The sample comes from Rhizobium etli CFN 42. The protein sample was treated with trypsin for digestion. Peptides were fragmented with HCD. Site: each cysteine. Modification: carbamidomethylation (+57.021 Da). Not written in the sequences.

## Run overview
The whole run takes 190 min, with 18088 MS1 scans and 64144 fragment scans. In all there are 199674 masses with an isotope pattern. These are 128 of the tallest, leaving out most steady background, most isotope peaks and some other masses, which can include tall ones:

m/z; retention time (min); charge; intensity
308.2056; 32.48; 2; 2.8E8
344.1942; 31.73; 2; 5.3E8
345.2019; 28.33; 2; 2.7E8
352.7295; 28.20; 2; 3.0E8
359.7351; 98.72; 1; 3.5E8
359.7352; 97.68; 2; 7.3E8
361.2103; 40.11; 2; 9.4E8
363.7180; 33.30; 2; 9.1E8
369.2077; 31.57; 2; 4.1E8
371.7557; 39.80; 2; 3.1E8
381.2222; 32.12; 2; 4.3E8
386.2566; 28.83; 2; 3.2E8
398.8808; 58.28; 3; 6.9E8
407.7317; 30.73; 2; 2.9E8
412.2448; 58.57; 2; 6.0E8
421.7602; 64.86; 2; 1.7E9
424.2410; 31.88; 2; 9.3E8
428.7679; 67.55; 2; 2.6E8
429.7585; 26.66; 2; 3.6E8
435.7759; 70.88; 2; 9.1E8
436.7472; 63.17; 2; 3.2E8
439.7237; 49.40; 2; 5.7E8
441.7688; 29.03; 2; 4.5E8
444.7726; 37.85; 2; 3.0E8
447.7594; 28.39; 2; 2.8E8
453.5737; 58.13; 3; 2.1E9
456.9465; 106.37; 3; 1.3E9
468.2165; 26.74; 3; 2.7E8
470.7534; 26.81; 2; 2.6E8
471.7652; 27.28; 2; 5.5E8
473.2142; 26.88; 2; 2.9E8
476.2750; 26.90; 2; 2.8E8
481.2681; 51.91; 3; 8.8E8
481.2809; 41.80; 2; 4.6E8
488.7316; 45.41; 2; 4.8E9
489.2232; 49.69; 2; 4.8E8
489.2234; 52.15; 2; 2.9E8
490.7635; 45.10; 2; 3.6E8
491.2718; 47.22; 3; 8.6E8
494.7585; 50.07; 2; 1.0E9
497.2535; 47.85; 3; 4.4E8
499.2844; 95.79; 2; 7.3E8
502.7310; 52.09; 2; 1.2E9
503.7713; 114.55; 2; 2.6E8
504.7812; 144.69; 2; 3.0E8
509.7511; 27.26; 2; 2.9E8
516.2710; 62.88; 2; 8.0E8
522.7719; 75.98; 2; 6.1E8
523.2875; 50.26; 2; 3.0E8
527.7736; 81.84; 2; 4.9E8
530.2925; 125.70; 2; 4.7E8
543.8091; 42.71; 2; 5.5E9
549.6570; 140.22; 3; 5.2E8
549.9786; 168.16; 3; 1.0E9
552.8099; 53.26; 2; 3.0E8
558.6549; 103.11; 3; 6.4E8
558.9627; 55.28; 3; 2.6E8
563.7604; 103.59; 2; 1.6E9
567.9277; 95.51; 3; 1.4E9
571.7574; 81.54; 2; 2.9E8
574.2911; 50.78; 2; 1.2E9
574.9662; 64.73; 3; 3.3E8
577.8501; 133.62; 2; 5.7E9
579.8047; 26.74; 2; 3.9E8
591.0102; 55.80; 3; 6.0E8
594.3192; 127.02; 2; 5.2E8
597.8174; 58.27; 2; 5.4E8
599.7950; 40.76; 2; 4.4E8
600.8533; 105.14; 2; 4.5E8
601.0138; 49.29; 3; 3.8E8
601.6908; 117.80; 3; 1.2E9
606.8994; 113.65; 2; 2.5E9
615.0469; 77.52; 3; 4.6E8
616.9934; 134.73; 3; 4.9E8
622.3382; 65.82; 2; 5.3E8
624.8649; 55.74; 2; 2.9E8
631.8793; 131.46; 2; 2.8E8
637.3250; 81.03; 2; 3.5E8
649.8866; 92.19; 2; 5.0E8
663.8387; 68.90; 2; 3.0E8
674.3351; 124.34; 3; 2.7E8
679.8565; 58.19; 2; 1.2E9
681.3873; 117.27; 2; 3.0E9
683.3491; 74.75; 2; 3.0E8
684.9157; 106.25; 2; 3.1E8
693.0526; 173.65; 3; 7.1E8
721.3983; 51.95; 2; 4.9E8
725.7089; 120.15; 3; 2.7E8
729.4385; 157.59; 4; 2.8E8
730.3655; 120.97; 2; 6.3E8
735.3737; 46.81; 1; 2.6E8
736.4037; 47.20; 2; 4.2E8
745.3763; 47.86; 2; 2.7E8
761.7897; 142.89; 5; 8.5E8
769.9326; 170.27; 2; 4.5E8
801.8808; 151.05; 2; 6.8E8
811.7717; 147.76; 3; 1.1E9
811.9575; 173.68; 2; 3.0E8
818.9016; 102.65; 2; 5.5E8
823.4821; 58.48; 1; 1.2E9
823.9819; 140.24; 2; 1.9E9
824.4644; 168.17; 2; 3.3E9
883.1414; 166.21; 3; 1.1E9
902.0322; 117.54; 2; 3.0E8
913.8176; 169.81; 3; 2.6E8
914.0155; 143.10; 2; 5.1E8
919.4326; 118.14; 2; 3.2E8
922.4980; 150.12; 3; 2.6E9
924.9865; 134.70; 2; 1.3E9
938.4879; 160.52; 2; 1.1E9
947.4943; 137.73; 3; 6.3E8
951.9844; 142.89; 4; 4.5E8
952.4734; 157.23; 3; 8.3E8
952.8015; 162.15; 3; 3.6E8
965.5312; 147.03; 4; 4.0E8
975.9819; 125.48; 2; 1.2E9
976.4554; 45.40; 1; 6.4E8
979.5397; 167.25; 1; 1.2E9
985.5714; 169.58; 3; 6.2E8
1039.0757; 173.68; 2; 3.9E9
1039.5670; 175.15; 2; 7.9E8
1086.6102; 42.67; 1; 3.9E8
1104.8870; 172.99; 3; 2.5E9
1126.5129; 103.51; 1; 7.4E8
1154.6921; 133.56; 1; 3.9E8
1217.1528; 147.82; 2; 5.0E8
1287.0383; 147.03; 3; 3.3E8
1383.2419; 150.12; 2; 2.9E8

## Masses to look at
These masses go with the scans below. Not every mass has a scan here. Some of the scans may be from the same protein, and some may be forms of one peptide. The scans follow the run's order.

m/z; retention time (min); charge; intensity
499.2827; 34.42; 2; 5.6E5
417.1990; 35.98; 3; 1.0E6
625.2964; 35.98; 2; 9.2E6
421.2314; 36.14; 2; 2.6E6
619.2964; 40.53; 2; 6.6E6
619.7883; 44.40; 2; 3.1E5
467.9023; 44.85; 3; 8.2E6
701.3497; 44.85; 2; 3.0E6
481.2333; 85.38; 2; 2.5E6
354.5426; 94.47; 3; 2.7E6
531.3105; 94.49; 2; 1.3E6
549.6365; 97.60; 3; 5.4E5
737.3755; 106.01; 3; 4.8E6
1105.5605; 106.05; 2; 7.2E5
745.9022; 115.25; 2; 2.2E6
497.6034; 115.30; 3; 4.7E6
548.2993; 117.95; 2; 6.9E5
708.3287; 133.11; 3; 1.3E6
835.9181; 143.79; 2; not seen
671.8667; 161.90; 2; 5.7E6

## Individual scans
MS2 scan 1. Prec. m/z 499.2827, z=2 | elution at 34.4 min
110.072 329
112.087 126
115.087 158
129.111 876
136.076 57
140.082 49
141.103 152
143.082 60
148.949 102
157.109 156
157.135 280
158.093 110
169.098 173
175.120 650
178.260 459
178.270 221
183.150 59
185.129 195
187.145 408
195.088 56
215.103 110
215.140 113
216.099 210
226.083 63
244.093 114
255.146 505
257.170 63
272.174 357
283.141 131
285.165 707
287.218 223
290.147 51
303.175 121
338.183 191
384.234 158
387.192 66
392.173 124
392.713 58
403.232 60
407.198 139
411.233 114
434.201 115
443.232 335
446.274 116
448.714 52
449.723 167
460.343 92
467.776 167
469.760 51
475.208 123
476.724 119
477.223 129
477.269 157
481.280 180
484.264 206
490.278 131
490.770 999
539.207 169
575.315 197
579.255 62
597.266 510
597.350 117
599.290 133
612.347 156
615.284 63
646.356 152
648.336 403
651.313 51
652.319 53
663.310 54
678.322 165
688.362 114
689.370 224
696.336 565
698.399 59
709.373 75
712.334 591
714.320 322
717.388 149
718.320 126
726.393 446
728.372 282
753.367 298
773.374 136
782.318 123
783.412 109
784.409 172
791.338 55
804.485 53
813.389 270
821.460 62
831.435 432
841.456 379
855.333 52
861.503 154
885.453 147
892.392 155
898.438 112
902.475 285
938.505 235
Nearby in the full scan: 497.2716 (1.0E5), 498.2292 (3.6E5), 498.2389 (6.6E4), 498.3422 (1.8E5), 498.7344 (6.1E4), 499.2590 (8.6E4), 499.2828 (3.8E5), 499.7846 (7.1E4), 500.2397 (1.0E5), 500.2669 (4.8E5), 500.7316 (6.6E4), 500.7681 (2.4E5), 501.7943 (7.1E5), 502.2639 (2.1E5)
First choice: RLLDNNPR (0.99)
From: Probable iron alcohol dehydrogenase protein (RHE_PB00029, Q2K1V8)
Peaks accounted for:
112.087  imm R-NH3
157.109  y1-H2O
158.093  y1-NH3
175.120  y1
255.146  y2-NH3
272.174  y2
481.280  b4-NH3
490.278  precursor-H2O²⁺
490.770  precursor-NH3²⁺
612.347  b5
615.284  y5
698.399  a6
726.393  b6
728.372  y6
841.456  y7

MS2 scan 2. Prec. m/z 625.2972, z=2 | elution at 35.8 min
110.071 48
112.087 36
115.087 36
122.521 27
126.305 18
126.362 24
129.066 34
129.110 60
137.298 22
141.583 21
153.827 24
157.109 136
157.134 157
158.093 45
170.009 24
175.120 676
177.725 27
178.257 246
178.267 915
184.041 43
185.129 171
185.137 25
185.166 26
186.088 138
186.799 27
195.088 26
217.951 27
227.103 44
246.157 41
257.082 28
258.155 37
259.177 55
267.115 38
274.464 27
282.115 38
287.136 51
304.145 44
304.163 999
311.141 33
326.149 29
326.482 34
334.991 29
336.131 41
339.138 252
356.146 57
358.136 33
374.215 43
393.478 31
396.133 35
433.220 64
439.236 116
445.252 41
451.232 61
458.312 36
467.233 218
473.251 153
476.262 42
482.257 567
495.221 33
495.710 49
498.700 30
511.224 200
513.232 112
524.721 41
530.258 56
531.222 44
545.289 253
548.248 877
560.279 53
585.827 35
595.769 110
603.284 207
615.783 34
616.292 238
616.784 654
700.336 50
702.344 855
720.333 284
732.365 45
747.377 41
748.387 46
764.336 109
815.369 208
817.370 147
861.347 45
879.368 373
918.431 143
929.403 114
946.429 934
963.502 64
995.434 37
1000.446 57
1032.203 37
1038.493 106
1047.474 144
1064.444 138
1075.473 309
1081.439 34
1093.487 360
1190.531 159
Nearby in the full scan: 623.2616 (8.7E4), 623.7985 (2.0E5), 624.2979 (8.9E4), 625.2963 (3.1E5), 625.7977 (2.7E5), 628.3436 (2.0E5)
First choice: RFEDATPEER (0.99)
From: Multidrug ABC transporter, ATP-binding and permease protein (RHE_PE00035, Q2K030)
Peaks accounted for:
112.087  imm R-NH3
157.109  y1-H2O
158.093  y1-NH3
175.120  y1
227.103  int. PE
287.136  y2-NH3
304.163  y2
356.146  int. PEE
433.220  b3
513.232  y4-NH3
530.258  y4
531.222  b4-NH3
548.248  b4
616.292  precursor-H2O²⁺
616.784  precursor-NH3²⁺
702.344  y6
720.333  b6
918.431  a8
929.403  b8-NH3
946.429  b8
1047.474  a9
1075.473  b9
1093.487  y9

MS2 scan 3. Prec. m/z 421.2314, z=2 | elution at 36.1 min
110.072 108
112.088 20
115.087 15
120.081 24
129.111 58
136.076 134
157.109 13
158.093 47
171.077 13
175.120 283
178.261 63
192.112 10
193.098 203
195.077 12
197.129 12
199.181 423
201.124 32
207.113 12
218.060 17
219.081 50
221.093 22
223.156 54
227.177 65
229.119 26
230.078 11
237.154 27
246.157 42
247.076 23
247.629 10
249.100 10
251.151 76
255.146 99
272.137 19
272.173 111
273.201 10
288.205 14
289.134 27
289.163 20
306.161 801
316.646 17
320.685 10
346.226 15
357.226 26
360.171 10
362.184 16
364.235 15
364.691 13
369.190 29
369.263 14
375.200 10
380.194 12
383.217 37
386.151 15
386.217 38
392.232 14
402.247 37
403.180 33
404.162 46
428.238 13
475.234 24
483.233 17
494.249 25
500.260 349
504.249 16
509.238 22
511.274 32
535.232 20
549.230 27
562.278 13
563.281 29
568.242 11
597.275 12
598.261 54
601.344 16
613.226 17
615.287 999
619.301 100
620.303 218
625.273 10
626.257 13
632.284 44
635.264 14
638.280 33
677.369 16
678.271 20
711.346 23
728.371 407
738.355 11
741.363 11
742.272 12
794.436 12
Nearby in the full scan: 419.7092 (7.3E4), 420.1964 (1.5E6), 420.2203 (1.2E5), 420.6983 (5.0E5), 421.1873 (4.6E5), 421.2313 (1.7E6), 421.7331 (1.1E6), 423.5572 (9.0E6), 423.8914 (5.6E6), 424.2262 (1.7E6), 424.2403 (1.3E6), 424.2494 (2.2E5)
Compared with scan 1, the neutral mass is about 156.10 Da lighter. The peaks in common include scan 1's y1, y2, y5 and y6.
First choice: LLDNNPR (0.99)
From: Probable iron alcohol dehydrogenase protein (RHE_PB00029, Q2K1V8)
Peaks accounted for:
112.088  imm R-NH3
157.109  y1-H2O
158.093  y1-NH3
175.120  y1
199.181  a2
201.124  int. LD-CO
227.177  b2
229.119  int. LD
230.078  int. DN
255.146  y2-NH3
272.173  y2
364.691  y6²⁺
369.190  y3-NH3
386.217  y3
483.233  y4-NH3
500.260  y4
597.275  y5-H2O
598.261  y5-NH3
615.287  y5
711.346  y6-NH3
728.371  y6

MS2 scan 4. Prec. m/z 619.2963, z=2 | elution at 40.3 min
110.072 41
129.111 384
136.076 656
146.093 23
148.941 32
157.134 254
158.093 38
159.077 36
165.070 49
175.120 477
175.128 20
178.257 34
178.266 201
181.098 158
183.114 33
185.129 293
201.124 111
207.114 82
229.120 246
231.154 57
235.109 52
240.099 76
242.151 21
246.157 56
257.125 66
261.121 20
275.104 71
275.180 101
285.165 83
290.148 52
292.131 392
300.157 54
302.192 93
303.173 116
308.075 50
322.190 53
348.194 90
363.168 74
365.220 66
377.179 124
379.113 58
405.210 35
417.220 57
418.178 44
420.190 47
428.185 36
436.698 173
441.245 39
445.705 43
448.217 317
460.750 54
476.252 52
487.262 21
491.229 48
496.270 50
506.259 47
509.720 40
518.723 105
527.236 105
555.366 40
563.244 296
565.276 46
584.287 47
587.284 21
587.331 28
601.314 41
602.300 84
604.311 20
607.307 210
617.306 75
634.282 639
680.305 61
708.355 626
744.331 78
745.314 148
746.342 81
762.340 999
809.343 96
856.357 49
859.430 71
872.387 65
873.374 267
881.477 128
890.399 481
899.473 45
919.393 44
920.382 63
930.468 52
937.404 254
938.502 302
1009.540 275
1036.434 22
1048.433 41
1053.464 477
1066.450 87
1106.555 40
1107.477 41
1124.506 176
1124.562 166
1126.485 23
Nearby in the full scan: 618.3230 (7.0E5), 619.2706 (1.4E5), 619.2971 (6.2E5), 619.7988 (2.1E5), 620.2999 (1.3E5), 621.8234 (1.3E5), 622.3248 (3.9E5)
First choice: IAYQQADASDR (0.99)
From: Multidrug ABC transporter, ATP-binding and permease protein (RHE_PE00035, Q2K030)
Peaks accounted for:
136.076  imm Y
157.134  a2
158.093  y1-NH3
159.077  int. AS
175.120  y1
185.129  b2
207.114  int. AY-CO
235.109  int. AY
257.125  int. QQ
290.148  y2
292.131  int. YQ
348.194  b3
363.168  int. AYQ
377.179  y3
420.190  int. YQQ
436.698  y8-H2O²⁺
445.705  y8²⁺
448.217  y4
476.252  b4
491.229  int. AYQQ
518.723  y9-NH3²⁺
527.236  y9²⁺
563.244  y5
587.284  b5-NH3
604.311  b5
634.282  y6
744.331  y7-H2O
745.314  y7-NH3
762.340  y7
872.387  y8-H2O
873.374  y8-NH3
890.399  y8
1036.434  y9-NH3
1053.464  y9
1107.477  y10-NH3
1124.506  y10

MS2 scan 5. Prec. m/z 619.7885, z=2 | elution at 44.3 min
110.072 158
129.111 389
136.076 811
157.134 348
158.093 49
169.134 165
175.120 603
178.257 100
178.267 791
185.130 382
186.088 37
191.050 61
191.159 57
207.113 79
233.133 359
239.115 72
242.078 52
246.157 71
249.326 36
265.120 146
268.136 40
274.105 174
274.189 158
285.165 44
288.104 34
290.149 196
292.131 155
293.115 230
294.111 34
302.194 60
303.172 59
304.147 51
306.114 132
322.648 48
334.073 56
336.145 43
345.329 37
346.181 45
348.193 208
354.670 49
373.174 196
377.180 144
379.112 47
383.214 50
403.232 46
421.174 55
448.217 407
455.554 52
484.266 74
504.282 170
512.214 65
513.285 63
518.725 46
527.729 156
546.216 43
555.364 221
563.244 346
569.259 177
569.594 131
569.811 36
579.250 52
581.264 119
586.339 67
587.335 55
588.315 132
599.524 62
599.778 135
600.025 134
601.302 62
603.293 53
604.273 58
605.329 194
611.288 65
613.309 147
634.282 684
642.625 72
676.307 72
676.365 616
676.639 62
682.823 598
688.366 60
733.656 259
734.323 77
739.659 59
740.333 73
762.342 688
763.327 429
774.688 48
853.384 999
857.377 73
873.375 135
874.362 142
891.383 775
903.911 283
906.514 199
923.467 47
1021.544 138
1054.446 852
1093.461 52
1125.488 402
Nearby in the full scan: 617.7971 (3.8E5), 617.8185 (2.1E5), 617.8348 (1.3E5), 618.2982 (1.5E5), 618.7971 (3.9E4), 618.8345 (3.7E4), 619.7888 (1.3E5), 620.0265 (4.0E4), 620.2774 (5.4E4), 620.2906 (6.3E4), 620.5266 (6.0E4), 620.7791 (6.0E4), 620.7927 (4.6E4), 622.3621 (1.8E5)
Compared with scan 4, the neutral mass is about 0.98 Da heavier. Shared peaks include scan 4's b2, b3, y1, y2, y3, y4, y5 and y6. Moved by the same mass, divided by the ion's charge: scan 4's y7 to 763.327, y8 to 891.383, y9 to 1054.446, y9²⁺ to 527.729, y10 to 1125.488.
First choice: IAYQQ(deam)ADASDR (0.75); IAYQ(deam)QADASDR (0.25)
The peaks do not settle the modification site.
From: Multidrug ABC transporter, ATP-binding and permease protein (RHE_PE00035, Q2K030)
Peaks accounted for (best match):
136.076  imm Y
157.134  a2
158.093  y1-NH3
175.120  y1
185.130  b2
274.105  int. DAS
290.149  y2
348.193  b3
377.180  y3
421.174  int. YQQ(deam)
448.217  y4
518.725  y9-H2O²⁺
527.729  y9²⁺
546.216  y5-NH3
563.244  y5
634.282  y6
763.327  y7
873.375  y8-H2O
874.362  y8-NH3
891.383  y8
1054.446  y9
1125.488  y10

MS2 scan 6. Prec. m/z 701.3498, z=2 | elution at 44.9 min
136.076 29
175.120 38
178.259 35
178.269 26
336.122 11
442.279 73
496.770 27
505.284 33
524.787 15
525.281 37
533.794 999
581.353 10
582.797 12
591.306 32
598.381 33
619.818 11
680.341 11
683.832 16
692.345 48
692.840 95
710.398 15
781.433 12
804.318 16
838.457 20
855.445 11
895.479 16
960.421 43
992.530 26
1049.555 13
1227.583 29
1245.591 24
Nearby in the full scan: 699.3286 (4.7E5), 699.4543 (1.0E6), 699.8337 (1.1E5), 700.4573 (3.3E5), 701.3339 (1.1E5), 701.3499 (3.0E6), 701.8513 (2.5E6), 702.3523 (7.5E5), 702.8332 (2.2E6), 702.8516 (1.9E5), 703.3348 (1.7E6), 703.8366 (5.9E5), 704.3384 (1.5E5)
First choice: YGDGPGGAERPLGR (0.99)
From: Hypothetical conserved protein (RHE_CH01636, Q2K9Q1)
Peaks accounted for:
136.076  imm Y
175.120  y1
336.122  b3
442.279  y4
496.770  y10-NH3²⁺
505.284  y10²⁺
524.787  y11-H2O²⁺
525.281  y11-NH3²⁺
533.794  y11²⁺
581.353  y5-NH3
582.797  y12-NH3²⁺
591.306  y12²⁺
598.381  y5
619.818  y13²⁺
692.345  precursor-H2O²⁺
692.840  precursor-NH3²⁺
710.398  y6-NH3
781.433  y7-NH3
804.318  b9
838.457  y8-NH3
895.479  y9-NH3
960.421  b10
992.530  y10-NH3
1049.555  y11-NH3
1227.583  b13

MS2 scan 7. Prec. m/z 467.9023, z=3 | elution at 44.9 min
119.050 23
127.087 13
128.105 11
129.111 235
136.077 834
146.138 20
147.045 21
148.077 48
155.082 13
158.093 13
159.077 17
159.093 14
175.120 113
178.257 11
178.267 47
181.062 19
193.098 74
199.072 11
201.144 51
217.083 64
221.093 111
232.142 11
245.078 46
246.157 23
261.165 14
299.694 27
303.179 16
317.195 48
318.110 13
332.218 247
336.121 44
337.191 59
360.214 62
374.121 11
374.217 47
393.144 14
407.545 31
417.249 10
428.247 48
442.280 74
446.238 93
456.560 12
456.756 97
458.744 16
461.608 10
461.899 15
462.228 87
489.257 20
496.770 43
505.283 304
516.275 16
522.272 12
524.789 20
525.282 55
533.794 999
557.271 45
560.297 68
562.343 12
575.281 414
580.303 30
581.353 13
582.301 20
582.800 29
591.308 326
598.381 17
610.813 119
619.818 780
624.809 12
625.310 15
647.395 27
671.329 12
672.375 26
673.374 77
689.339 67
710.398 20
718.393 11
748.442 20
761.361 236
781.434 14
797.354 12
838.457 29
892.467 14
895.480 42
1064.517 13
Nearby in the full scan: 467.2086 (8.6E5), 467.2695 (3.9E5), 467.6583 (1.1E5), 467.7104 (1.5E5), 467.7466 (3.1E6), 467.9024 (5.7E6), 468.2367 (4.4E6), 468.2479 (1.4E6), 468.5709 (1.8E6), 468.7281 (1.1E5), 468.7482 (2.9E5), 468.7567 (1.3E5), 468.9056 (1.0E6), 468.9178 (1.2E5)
The same neutral mass as scan 6, in a different charge state and at about the same time. Shared peaks include scan 6's b3, y1, y4, y5, y10²⁺, y11²⁺, y12²⁺ and y13²⁺.
First choice: YGDGPGGAERPLGR (0.99)
From: Hypothetical conserved protein (RHE_CH01636, Q2K9Q1)
Peaks accounted for:
127.087  int. GP-CO
136.077  imm Y
155.082  int. GP
158.093  y1-NH3
175.120  y1
193.098  a2
221.093  b2
232.142  y2
299.694  y5²⁺
318.110  b3-H2O
336.121  b3
393.144  b4
428.247  y8²⁺
442.280  y4
456.756  y9²⁺
461.899  precursor-H2O³⁺
462.228  precursor-NH3³⁺
496.770  y10-NH3²⁺
505.283  y10²⁺
524.789  y11-H2O²⁺
525.282  y11-NH3²⁺
533.794  y11²⁺
581.353  y5-NH3
582.301  y12-H2O²⁺
582.800  y12-NH3²⁺
591.308  y12²⁺
598.381  y5
610.813  y13-H2O²⁺
619.818  y13²⁺
710.398  y6-NH3
781.434  y7-NH3
838.457  y8-NH3
895.480  y9-NH3
Further peaks fit a co-eluting peptide: DEEWAQR (2+), giving b2 245.078, y2 303.179, b3 374.121, y3 374.217, y4 560.297, y5 689.339

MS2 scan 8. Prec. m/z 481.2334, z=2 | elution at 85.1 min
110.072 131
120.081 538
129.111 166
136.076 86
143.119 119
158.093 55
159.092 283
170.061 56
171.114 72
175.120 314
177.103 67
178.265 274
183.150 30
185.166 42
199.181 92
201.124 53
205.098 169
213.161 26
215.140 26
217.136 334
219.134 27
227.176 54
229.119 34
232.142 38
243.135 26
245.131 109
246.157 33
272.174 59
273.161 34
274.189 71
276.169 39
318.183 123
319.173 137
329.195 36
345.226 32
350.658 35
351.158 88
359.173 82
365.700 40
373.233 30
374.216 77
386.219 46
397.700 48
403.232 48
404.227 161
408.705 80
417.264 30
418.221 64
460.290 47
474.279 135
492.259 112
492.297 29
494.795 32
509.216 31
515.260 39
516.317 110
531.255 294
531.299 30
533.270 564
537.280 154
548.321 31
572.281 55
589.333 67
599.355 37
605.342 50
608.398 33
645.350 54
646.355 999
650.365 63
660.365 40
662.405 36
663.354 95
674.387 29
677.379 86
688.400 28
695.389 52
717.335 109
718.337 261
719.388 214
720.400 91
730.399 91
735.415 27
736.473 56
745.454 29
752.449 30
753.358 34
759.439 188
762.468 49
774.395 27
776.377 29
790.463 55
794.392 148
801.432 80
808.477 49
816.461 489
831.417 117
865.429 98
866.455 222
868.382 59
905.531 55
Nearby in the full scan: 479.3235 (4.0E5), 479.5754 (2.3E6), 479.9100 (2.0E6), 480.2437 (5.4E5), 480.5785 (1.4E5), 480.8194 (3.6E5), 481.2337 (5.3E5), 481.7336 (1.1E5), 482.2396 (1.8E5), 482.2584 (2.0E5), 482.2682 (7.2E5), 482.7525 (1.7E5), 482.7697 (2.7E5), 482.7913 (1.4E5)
First choice: MIWPDSGR (0.55)
From: Multidrug ABC transporter, ATP-binding and permease protein (RHE_PE00035, Q2K030), if the peptide is right
Peaks accounted for:
158.093  y1-NH3
159.092  imm W
175.120  y1
217.136  a2
232.142  y2
245.131  b2
319.173  y3
350.658  y6-NH3²⁺
359.173  y6²⁺
531.255  y5
717.335  y6

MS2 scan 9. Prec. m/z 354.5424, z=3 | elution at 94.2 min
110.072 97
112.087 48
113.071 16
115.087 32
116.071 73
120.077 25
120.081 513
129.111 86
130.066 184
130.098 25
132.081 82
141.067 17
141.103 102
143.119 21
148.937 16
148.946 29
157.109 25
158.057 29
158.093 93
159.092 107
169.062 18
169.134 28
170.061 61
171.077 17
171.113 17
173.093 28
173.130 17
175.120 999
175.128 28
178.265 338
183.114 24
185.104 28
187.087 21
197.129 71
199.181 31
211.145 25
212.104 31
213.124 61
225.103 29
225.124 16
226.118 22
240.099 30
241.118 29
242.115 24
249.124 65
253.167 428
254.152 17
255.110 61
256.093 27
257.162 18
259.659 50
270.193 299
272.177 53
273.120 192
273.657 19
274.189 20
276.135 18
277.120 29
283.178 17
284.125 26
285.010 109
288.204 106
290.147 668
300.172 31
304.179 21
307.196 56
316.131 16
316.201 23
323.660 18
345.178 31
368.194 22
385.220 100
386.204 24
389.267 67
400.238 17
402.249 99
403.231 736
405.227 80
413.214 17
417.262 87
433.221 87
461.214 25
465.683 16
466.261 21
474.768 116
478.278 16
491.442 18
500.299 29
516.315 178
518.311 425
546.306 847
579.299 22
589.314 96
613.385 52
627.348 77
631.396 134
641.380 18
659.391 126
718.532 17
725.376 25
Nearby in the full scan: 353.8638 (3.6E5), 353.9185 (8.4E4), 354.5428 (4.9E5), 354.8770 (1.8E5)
First choice: IRFELIDR (0.99)
From: Multidrug ABC transporter, ATP-binding and permease protein (RHE_PE00035, Q2K030)
Peaks accounted for:
112.087  imm R-NH3
120.081  imm F
157.109  y1-H2O
158.093  y1-NH3
175.120  y1
249.124  int. FE-CO
253.167  b2-NH3
270.193  b2
273.120  y2-NH3
273.657  b4²⁺
277.120  int. FE
290.147  y2
304.179  int. RF
385.220  y3-H2O
386.204  y3-NH3
389.267  a3
400.238  b3-NH3
403.231  y3
417.262  b3
433.221  int. RFE
474.768  y7²⁺
516.315  y4
518.311  a4
546.306  b4
627.348  y5-H2O
631.396  a5
641.380  b5-H2O
659.391  b5

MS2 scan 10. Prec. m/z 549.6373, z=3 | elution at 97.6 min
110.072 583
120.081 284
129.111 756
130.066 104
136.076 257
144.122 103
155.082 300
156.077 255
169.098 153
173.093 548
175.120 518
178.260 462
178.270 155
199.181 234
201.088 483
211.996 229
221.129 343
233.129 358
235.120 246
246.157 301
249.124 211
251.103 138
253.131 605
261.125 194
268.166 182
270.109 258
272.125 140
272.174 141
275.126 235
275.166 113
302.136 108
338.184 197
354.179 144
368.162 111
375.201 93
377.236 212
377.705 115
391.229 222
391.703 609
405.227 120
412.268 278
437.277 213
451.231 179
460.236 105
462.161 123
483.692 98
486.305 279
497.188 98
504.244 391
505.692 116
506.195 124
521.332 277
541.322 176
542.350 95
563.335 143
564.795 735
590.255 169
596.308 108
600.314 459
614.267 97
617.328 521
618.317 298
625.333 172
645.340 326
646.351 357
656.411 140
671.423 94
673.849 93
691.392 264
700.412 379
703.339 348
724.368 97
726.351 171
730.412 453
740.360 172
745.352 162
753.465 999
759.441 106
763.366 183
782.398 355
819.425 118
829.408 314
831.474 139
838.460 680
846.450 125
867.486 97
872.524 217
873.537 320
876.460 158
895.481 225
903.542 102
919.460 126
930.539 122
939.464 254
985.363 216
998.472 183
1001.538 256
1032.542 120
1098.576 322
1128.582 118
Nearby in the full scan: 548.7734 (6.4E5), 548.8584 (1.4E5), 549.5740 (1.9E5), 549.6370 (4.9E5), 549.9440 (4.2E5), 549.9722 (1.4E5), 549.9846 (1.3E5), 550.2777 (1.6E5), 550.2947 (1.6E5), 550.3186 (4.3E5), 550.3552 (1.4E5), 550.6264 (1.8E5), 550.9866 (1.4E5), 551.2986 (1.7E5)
First choice: RLAAHPYFQQLFR (0.99)
From: Multidrug ABC transporter, ATP-binding and permease protein (RHE_PE00035, Q2K030)
Peaks accounted for:
110.072  imm H
120.081  imm F
136.076  imm Y
175.120  y1
275.166  b5²⁺
405.227  b7²⁺
412.268  b4
563.335  y4
618.317  y9²⁺
691.392  y5
838.460  y6
1001.538  y7
1098.576  y8

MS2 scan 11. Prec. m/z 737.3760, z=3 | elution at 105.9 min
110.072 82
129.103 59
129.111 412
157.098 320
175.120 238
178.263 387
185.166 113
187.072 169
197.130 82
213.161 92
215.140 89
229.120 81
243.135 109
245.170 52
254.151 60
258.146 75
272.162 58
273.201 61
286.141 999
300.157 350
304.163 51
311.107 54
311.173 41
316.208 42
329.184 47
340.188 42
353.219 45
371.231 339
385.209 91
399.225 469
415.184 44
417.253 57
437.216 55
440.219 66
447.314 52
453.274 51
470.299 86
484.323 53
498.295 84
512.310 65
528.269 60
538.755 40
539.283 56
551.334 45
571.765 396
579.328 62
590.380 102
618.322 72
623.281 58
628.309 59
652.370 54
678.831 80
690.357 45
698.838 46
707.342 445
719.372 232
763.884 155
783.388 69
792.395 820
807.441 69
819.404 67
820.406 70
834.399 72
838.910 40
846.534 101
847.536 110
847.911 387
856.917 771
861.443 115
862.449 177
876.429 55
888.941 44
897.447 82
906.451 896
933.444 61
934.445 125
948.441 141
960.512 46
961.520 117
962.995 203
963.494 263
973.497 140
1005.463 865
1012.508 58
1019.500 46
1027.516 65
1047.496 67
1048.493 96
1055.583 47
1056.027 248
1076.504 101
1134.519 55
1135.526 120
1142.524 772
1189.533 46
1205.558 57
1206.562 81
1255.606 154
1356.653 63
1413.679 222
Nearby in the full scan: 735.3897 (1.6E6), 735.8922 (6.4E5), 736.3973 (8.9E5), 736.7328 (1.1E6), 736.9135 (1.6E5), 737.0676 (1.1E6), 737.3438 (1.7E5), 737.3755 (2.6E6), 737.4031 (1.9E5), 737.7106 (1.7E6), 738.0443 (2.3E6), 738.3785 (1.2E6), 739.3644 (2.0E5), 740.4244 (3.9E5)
First choice: VGEIVEGIGTIHGNDTSNLER (0.99)
From: Multidrug ABC transporter, ATP-binding and permease protein (RHE_PE00035, Q2K030)
Peaks accounted for:
110.072  imm H
129.103  a2
157.098  b2
175.120  y1
185.166  int. IV-CO
187.072  int. GE
197.130  int. TI-H2O
213.161  int. IV
215.140  int. TI
229.120  int. VE
243.135  int. EI
254.151  int. IGT-H2O
258.146  a3
272.162  int. IGT
286.141  b3
300.157  int. GEI
304.163  y2
329.184  int. GIGT
371.231  a4
399.225  b4
470.299  a5
498.295  b5
571.765  y10²⁺
618.322  y5
628.309  y11²⁺
678.831  y12²⁺
707.342  y13²⁺
719.372  y6
763.884  y14²⁺
783.388  y15-H2O²⁺
792.395  y15²⁺
834.399  y7
847.911  y16-H2O²⁺
856.917  y16²⁺
897.447  b18²⁺
906.451  y17²⁺
948.441  y8
962.995  y18²⁺
963.494  y18²⁺+i
1005.463  y9
1027.516  y19²⁺
1056.027  y20²⁺
1142.524  y10
1255.606  y11
1356.653  y12
1413.679  y13

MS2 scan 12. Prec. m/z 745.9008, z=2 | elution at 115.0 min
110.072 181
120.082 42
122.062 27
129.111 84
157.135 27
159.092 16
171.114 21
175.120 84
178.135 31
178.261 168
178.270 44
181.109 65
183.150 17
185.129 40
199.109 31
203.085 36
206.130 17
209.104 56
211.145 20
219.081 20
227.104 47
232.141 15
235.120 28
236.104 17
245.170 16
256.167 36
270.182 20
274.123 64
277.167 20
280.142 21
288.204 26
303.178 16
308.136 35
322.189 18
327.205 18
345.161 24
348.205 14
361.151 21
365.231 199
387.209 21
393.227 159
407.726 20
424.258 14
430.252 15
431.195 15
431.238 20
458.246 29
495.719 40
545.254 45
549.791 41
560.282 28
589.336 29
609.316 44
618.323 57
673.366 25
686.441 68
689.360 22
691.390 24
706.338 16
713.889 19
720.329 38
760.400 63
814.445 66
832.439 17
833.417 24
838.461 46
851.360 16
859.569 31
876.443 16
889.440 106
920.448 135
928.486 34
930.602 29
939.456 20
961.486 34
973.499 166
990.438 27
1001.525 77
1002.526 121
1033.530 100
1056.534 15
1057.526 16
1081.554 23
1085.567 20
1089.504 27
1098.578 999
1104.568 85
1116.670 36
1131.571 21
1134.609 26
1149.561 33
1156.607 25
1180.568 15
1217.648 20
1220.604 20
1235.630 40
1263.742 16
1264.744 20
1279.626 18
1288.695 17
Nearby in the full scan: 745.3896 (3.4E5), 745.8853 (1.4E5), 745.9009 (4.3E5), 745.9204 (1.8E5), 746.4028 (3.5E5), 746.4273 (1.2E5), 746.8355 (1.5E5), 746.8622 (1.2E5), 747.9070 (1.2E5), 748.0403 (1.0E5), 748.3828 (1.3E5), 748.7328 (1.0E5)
Compared with scan 10, this peptide measures about 156.10 Da lighter. The peaks in common include scan 10's y1, y5, y6, y7, y8 and y9²⁺. Shifted by that mass: scan 10's b4 to 256.167 (b3 here).
First choice: LAAHPYFQQLFR (0.99)
From: Multidrug ABC transporter, ATP-binding and permease protein (RHE_PE00035, Q2K030)
Peaks accounted for:
110.072  imm H
120.082  imm F
157.135  a2
175.120  y1
185.129  b2
256.167  b3
280.142  int. AAH
322.189  y2
365.231  a4
393.227  b4
545.254  int. HPYF
549.791  y8²⁺
618.323  y9²⁺
689.360  y11²⁺
691.390  y5
838.461  y6
1001.525  y7
1056.534  b9
1081.554  y8-NH3
1098.578  y8
1235.630  y9

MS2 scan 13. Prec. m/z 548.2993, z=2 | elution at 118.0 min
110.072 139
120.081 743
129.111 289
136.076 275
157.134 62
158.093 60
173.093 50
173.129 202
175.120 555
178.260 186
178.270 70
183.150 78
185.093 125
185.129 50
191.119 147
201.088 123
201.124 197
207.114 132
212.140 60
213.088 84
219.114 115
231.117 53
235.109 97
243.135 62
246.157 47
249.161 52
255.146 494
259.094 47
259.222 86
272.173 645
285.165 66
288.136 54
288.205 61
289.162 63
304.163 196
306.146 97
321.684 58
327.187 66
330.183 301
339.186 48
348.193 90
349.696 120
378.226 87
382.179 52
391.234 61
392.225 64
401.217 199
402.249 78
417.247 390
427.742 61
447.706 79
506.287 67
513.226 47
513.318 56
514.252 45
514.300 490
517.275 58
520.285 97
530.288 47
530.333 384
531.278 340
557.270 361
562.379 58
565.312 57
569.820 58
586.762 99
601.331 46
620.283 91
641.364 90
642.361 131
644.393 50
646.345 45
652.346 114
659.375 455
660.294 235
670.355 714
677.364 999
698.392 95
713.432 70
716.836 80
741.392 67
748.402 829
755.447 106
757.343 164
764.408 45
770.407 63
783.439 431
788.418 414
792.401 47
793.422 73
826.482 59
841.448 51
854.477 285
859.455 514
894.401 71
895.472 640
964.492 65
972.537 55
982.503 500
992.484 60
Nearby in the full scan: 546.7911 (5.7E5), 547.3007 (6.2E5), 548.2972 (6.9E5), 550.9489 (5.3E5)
First choice: LSFAYIEPR (0.99)
From: Multidrug ABC transporter, ATP-binding and permease protein (RHE_PE00035, Q2K030)
Peaks accounted for:
120.081  imm F
136.076  imm Y
158.093  y1-NH3
173.129  a2
175.120  y1
191.119  int. FA-CO
201.124  b2
207.114  int. SF-CO
219.114  int. FA
235.109  int. SF
243.135  int. IE
255.146  y2-NH3
272.173  y2
288.136  int. SFA-H2O
306.146  int. SFA
330.183  b3-H2O
339.186  y5²⁺
348.193  b3
382.179  int. FAY
401.217  y3
514.300  y4
677.364  y5
748.402  y6
895.472  y7
964.492  y8-H2O
982.503  y8
Further peaks fit a co-eluting peptide: SSRPEILAEEIIER (3+), giving y2 304.163, y3 417.247, y4 530.333, b5 557.270, y5 659.375, b6 670.355, b7 783.439, y6 788.418, b8 854.477, y7 859.455, y8 972.537

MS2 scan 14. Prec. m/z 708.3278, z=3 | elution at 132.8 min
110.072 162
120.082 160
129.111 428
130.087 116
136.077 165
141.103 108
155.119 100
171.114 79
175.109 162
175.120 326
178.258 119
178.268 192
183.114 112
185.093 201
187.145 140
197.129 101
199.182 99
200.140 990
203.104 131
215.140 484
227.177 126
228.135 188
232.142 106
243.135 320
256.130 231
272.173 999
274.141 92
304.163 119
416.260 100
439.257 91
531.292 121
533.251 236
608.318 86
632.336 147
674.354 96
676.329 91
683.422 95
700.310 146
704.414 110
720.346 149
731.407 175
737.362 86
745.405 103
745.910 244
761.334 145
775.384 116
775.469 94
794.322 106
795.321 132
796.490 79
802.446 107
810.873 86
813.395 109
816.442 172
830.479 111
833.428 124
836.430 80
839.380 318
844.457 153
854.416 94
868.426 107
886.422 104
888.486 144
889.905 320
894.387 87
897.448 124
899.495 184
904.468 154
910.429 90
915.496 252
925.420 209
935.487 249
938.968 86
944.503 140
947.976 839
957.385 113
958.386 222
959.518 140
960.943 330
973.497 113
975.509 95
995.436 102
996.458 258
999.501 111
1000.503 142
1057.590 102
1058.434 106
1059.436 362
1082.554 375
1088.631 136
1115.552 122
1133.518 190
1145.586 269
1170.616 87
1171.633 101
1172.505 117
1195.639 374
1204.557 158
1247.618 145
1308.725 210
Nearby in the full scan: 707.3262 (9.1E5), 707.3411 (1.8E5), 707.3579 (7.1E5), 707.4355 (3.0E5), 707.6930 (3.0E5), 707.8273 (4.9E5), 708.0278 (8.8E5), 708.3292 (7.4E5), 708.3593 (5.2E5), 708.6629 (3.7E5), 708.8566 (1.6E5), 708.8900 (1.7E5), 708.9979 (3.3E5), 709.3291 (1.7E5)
First choice: TTAATGVDAMAHCVEAFTNR (0.99)
From: Probable iron alcohol dehydrogenase protein (RHE_PB00029, Q2K1V8)
Peaks accounted for:
110.072  imm H
120.082  imm F
175.109  a2
175.120  y1
185.093  b2-H2O
203.104  b2
256.130  b3-H2O
274.141  b3
608.318  y5
737.362  y6
761.334  y13²⁺
810.873  y14²⁺
836.430  y7
839.380  y15²⁺
889.905  y16²⁺
925.420  y17²⁺
960.943  y18²⁺
996.458  y8
1133.518  y9
1204.557  y10

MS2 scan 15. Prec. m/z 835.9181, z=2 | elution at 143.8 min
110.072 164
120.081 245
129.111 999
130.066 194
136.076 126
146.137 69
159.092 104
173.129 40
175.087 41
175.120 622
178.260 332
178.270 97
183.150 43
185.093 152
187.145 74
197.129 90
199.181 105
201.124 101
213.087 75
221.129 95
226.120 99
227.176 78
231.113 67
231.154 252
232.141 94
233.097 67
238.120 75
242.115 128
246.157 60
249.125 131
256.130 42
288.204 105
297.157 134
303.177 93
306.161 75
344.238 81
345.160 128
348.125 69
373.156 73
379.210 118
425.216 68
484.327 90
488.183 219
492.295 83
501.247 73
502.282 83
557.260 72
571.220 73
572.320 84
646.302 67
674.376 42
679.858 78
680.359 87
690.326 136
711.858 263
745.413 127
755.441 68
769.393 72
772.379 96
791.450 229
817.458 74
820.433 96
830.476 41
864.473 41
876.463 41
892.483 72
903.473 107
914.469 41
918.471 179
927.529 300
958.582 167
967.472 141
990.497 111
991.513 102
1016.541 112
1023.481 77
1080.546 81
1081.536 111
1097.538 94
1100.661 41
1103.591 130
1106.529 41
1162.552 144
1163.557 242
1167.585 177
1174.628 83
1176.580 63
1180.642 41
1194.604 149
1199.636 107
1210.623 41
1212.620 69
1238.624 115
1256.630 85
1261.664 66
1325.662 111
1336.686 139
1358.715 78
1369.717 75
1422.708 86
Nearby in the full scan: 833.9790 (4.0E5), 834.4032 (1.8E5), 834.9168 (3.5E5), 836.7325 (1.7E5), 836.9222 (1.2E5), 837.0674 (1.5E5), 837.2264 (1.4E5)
First choice: FTPSASLM(ox)DNVLFGR (0.99)
From: Multidrug ABC transporter, ATP-binding and permease protein (RHE_PE00035, Q2K030)
Peaks accounted for:
120.081  imm F
175.120  y1
221.129  a2
231.113  b2-H2O
232.141  y2
238.120  int. PSA-H2O
249.125  b2
256.130  int. PSA
379.210  y3
492.295  y4
679.858  y13-CH4SO²⁺
680.359  y13-CH4SO²⁺+i
711.858  y13²⁺
820.433  y7
903.473  y8-CH4SO
967.472  y8
1080.546  y9
1103.591  y10-CH4SO
1167.585  y10
1174.628  y11-CH4SO
1238.624  y11
1261.664  y12-CH4SO
1325.662  y12
1358.715  y13-CH4SO
1422.708  y13

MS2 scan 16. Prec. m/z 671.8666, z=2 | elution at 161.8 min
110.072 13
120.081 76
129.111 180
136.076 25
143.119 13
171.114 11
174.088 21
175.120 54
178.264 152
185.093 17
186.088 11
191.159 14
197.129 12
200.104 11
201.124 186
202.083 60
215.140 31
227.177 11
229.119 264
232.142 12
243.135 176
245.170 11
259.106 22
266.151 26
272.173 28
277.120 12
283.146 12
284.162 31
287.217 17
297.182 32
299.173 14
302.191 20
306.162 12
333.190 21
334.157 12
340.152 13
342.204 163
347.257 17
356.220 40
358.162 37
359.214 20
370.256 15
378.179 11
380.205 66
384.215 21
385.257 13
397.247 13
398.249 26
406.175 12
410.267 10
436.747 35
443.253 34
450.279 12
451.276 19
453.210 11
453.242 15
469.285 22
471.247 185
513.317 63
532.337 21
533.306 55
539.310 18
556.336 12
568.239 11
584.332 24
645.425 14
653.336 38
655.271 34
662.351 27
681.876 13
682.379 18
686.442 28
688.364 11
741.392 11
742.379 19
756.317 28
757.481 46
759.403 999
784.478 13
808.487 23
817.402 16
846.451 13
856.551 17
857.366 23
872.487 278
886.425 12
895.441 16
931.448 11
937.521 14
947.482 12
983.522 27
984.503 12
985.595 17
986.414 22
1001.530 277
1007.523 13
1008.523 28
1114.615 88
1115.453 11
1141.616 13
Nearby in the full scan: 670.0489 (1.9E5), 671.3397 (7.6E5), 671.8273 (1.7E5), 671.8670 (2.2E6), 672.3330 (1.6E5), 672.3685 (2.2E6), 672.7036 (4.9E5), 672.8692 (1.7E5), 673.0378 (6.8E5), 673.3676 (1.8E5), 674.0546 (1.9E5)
First choice: DLLELPESITGR (0.99)
From: Multidrug ABC transporter, ATP-binding and permease protein (RHE_PE00035, Q2K030)
Peaks accounted for:
175.120  y1
197.129  int. IT-H2O
201.124  a2
215.140  int. IT
227.177  int. LL
229.119  b2
232.142  y2
243.135  int. LE
333.190  y3
342.204  b3
356.220  int. LLE
380.205  y7²⁺
436.747  y8²⁺
443.253  a4
453.242  b4-H2O
471.247  b4
533.306  y5
556.336  a5
584.332  b5
662.351  y6
741.392  y7-H2O
742.379  y7-NH3
759.403  y7
872.487  y8
983.522  y9-H2O
984.503  y9-NH3
1001.530  y9
1114.615  y10

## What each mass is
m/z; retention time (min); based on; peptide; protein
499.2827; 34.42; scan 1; RLLDNNPR; Probable iron alcohol dehydrogenase protein (Q2K1V8)
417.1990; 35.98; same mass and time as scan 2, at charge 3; RFEDATPEER; Multidrug ABC transporter, ATP-binding and permease protein (Q2K030)
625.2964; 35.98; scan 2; RFEDATPEER; Multidrug ABC transporter, ATP-binding and permease protein (Q2K030)
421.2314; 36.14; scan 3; LLDNNPR; Probable iron alcohol dehydrogenase protein (Q2K1V8)
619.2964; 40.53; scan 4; IAYQQADASDR; Multidrug ABC transporter, ATP-binding and permease protein (Q2K030)
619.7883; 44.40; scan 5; IAYQQ(deam)ADASDR (site uncertain); Multidrug ABC transporter, ATP-binding and permease protein (Q2K030)
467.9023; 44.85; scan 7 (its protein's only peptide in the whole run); YGDGPGGAERPLGR; Hypothetical conserved protein (Q2K9Q1) (rests on one peptide)
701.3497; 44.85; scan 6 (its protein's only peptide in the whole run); YGDGPGGAERPLGR; Hypothetical conserved protein (Q2K9Q1) (rests on one peptide)
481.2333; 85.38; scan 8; MIWPDSGR (uncertain); Multidrug ABC transporter, ATP-binding and permease protein (Q2K030), if the peptide is right
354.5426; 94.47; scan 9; IRFELIDR; Multidrug ABC transporter, ATP-binding and permease protein (Q2K030)
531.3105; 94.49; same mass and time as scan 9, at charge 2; IRFELIDR; Multidrug ABC transporter, ATP-binding and permease protein (Q2K030)
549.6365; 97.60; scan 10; RLAAHPYFQQLFR; Multidrug ABC transporter, ATP-binding and permease protein (Q2K030)
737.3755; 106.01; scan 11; VGEIVEGIGTIHGNDTSNLER; Multidrug ABC transporter, ATP-binding and permease protein (Q2K030)
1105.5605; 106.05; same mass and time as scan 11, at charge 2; VGEIVEGIGTIHGNDTSNLER; Multidrug ABC transporter, ATP-binding and permease protein (Q2K030)
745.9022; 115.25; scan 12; LAAHPYFQQLFR; Multidrug ABC transporter, ATP-binding and permease protein (Q2K030)
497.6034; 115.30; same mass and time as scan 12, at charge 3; LAAHPYFQQLFR; Multidrug ABC transporter, ATP-binding and permease protein (Q2K030)
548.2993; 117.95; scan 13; LSFAYIEPR; Multidrug ABC transporter, ATP-binding and permease protein (Q2K030)
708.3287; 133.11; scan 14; TTAATGVDAMAHCVEAFTNR; Probable iron alcohol dehydrogenase protein (Q2K1V8)
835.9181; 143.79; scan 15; FTPSASLM(ox)DNVLFGR; Multidrug ABC transporter, ATP-binding and permease protein (Q2K030)
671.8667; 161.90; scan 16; DLLELPESITGR; Multidrug ABC transporter, ATP-binding and permease protein (Q2K030)

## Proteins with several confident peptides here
- Scans 1, 3 and 14: 3 peptides of Probable iron alcohol dehydrogenase protein (RHE_PB00029, Q2K1V8). These scans cover residues 185-204 and 355-362 of its 377 residues.
- Scans 2, 4, 5, 9, 10, 11, 12, 13, 15 and 16: 9 peptides of Multidrug ABC transporter, ATP-binding and permease protein (RHE_PE00035, Q2K030). These scans cover residues 123-130, 230-250, 433-444, 611-623, 681-690, 696-704 and 745-770 of its 904 residues. Scan 8 may belong here too.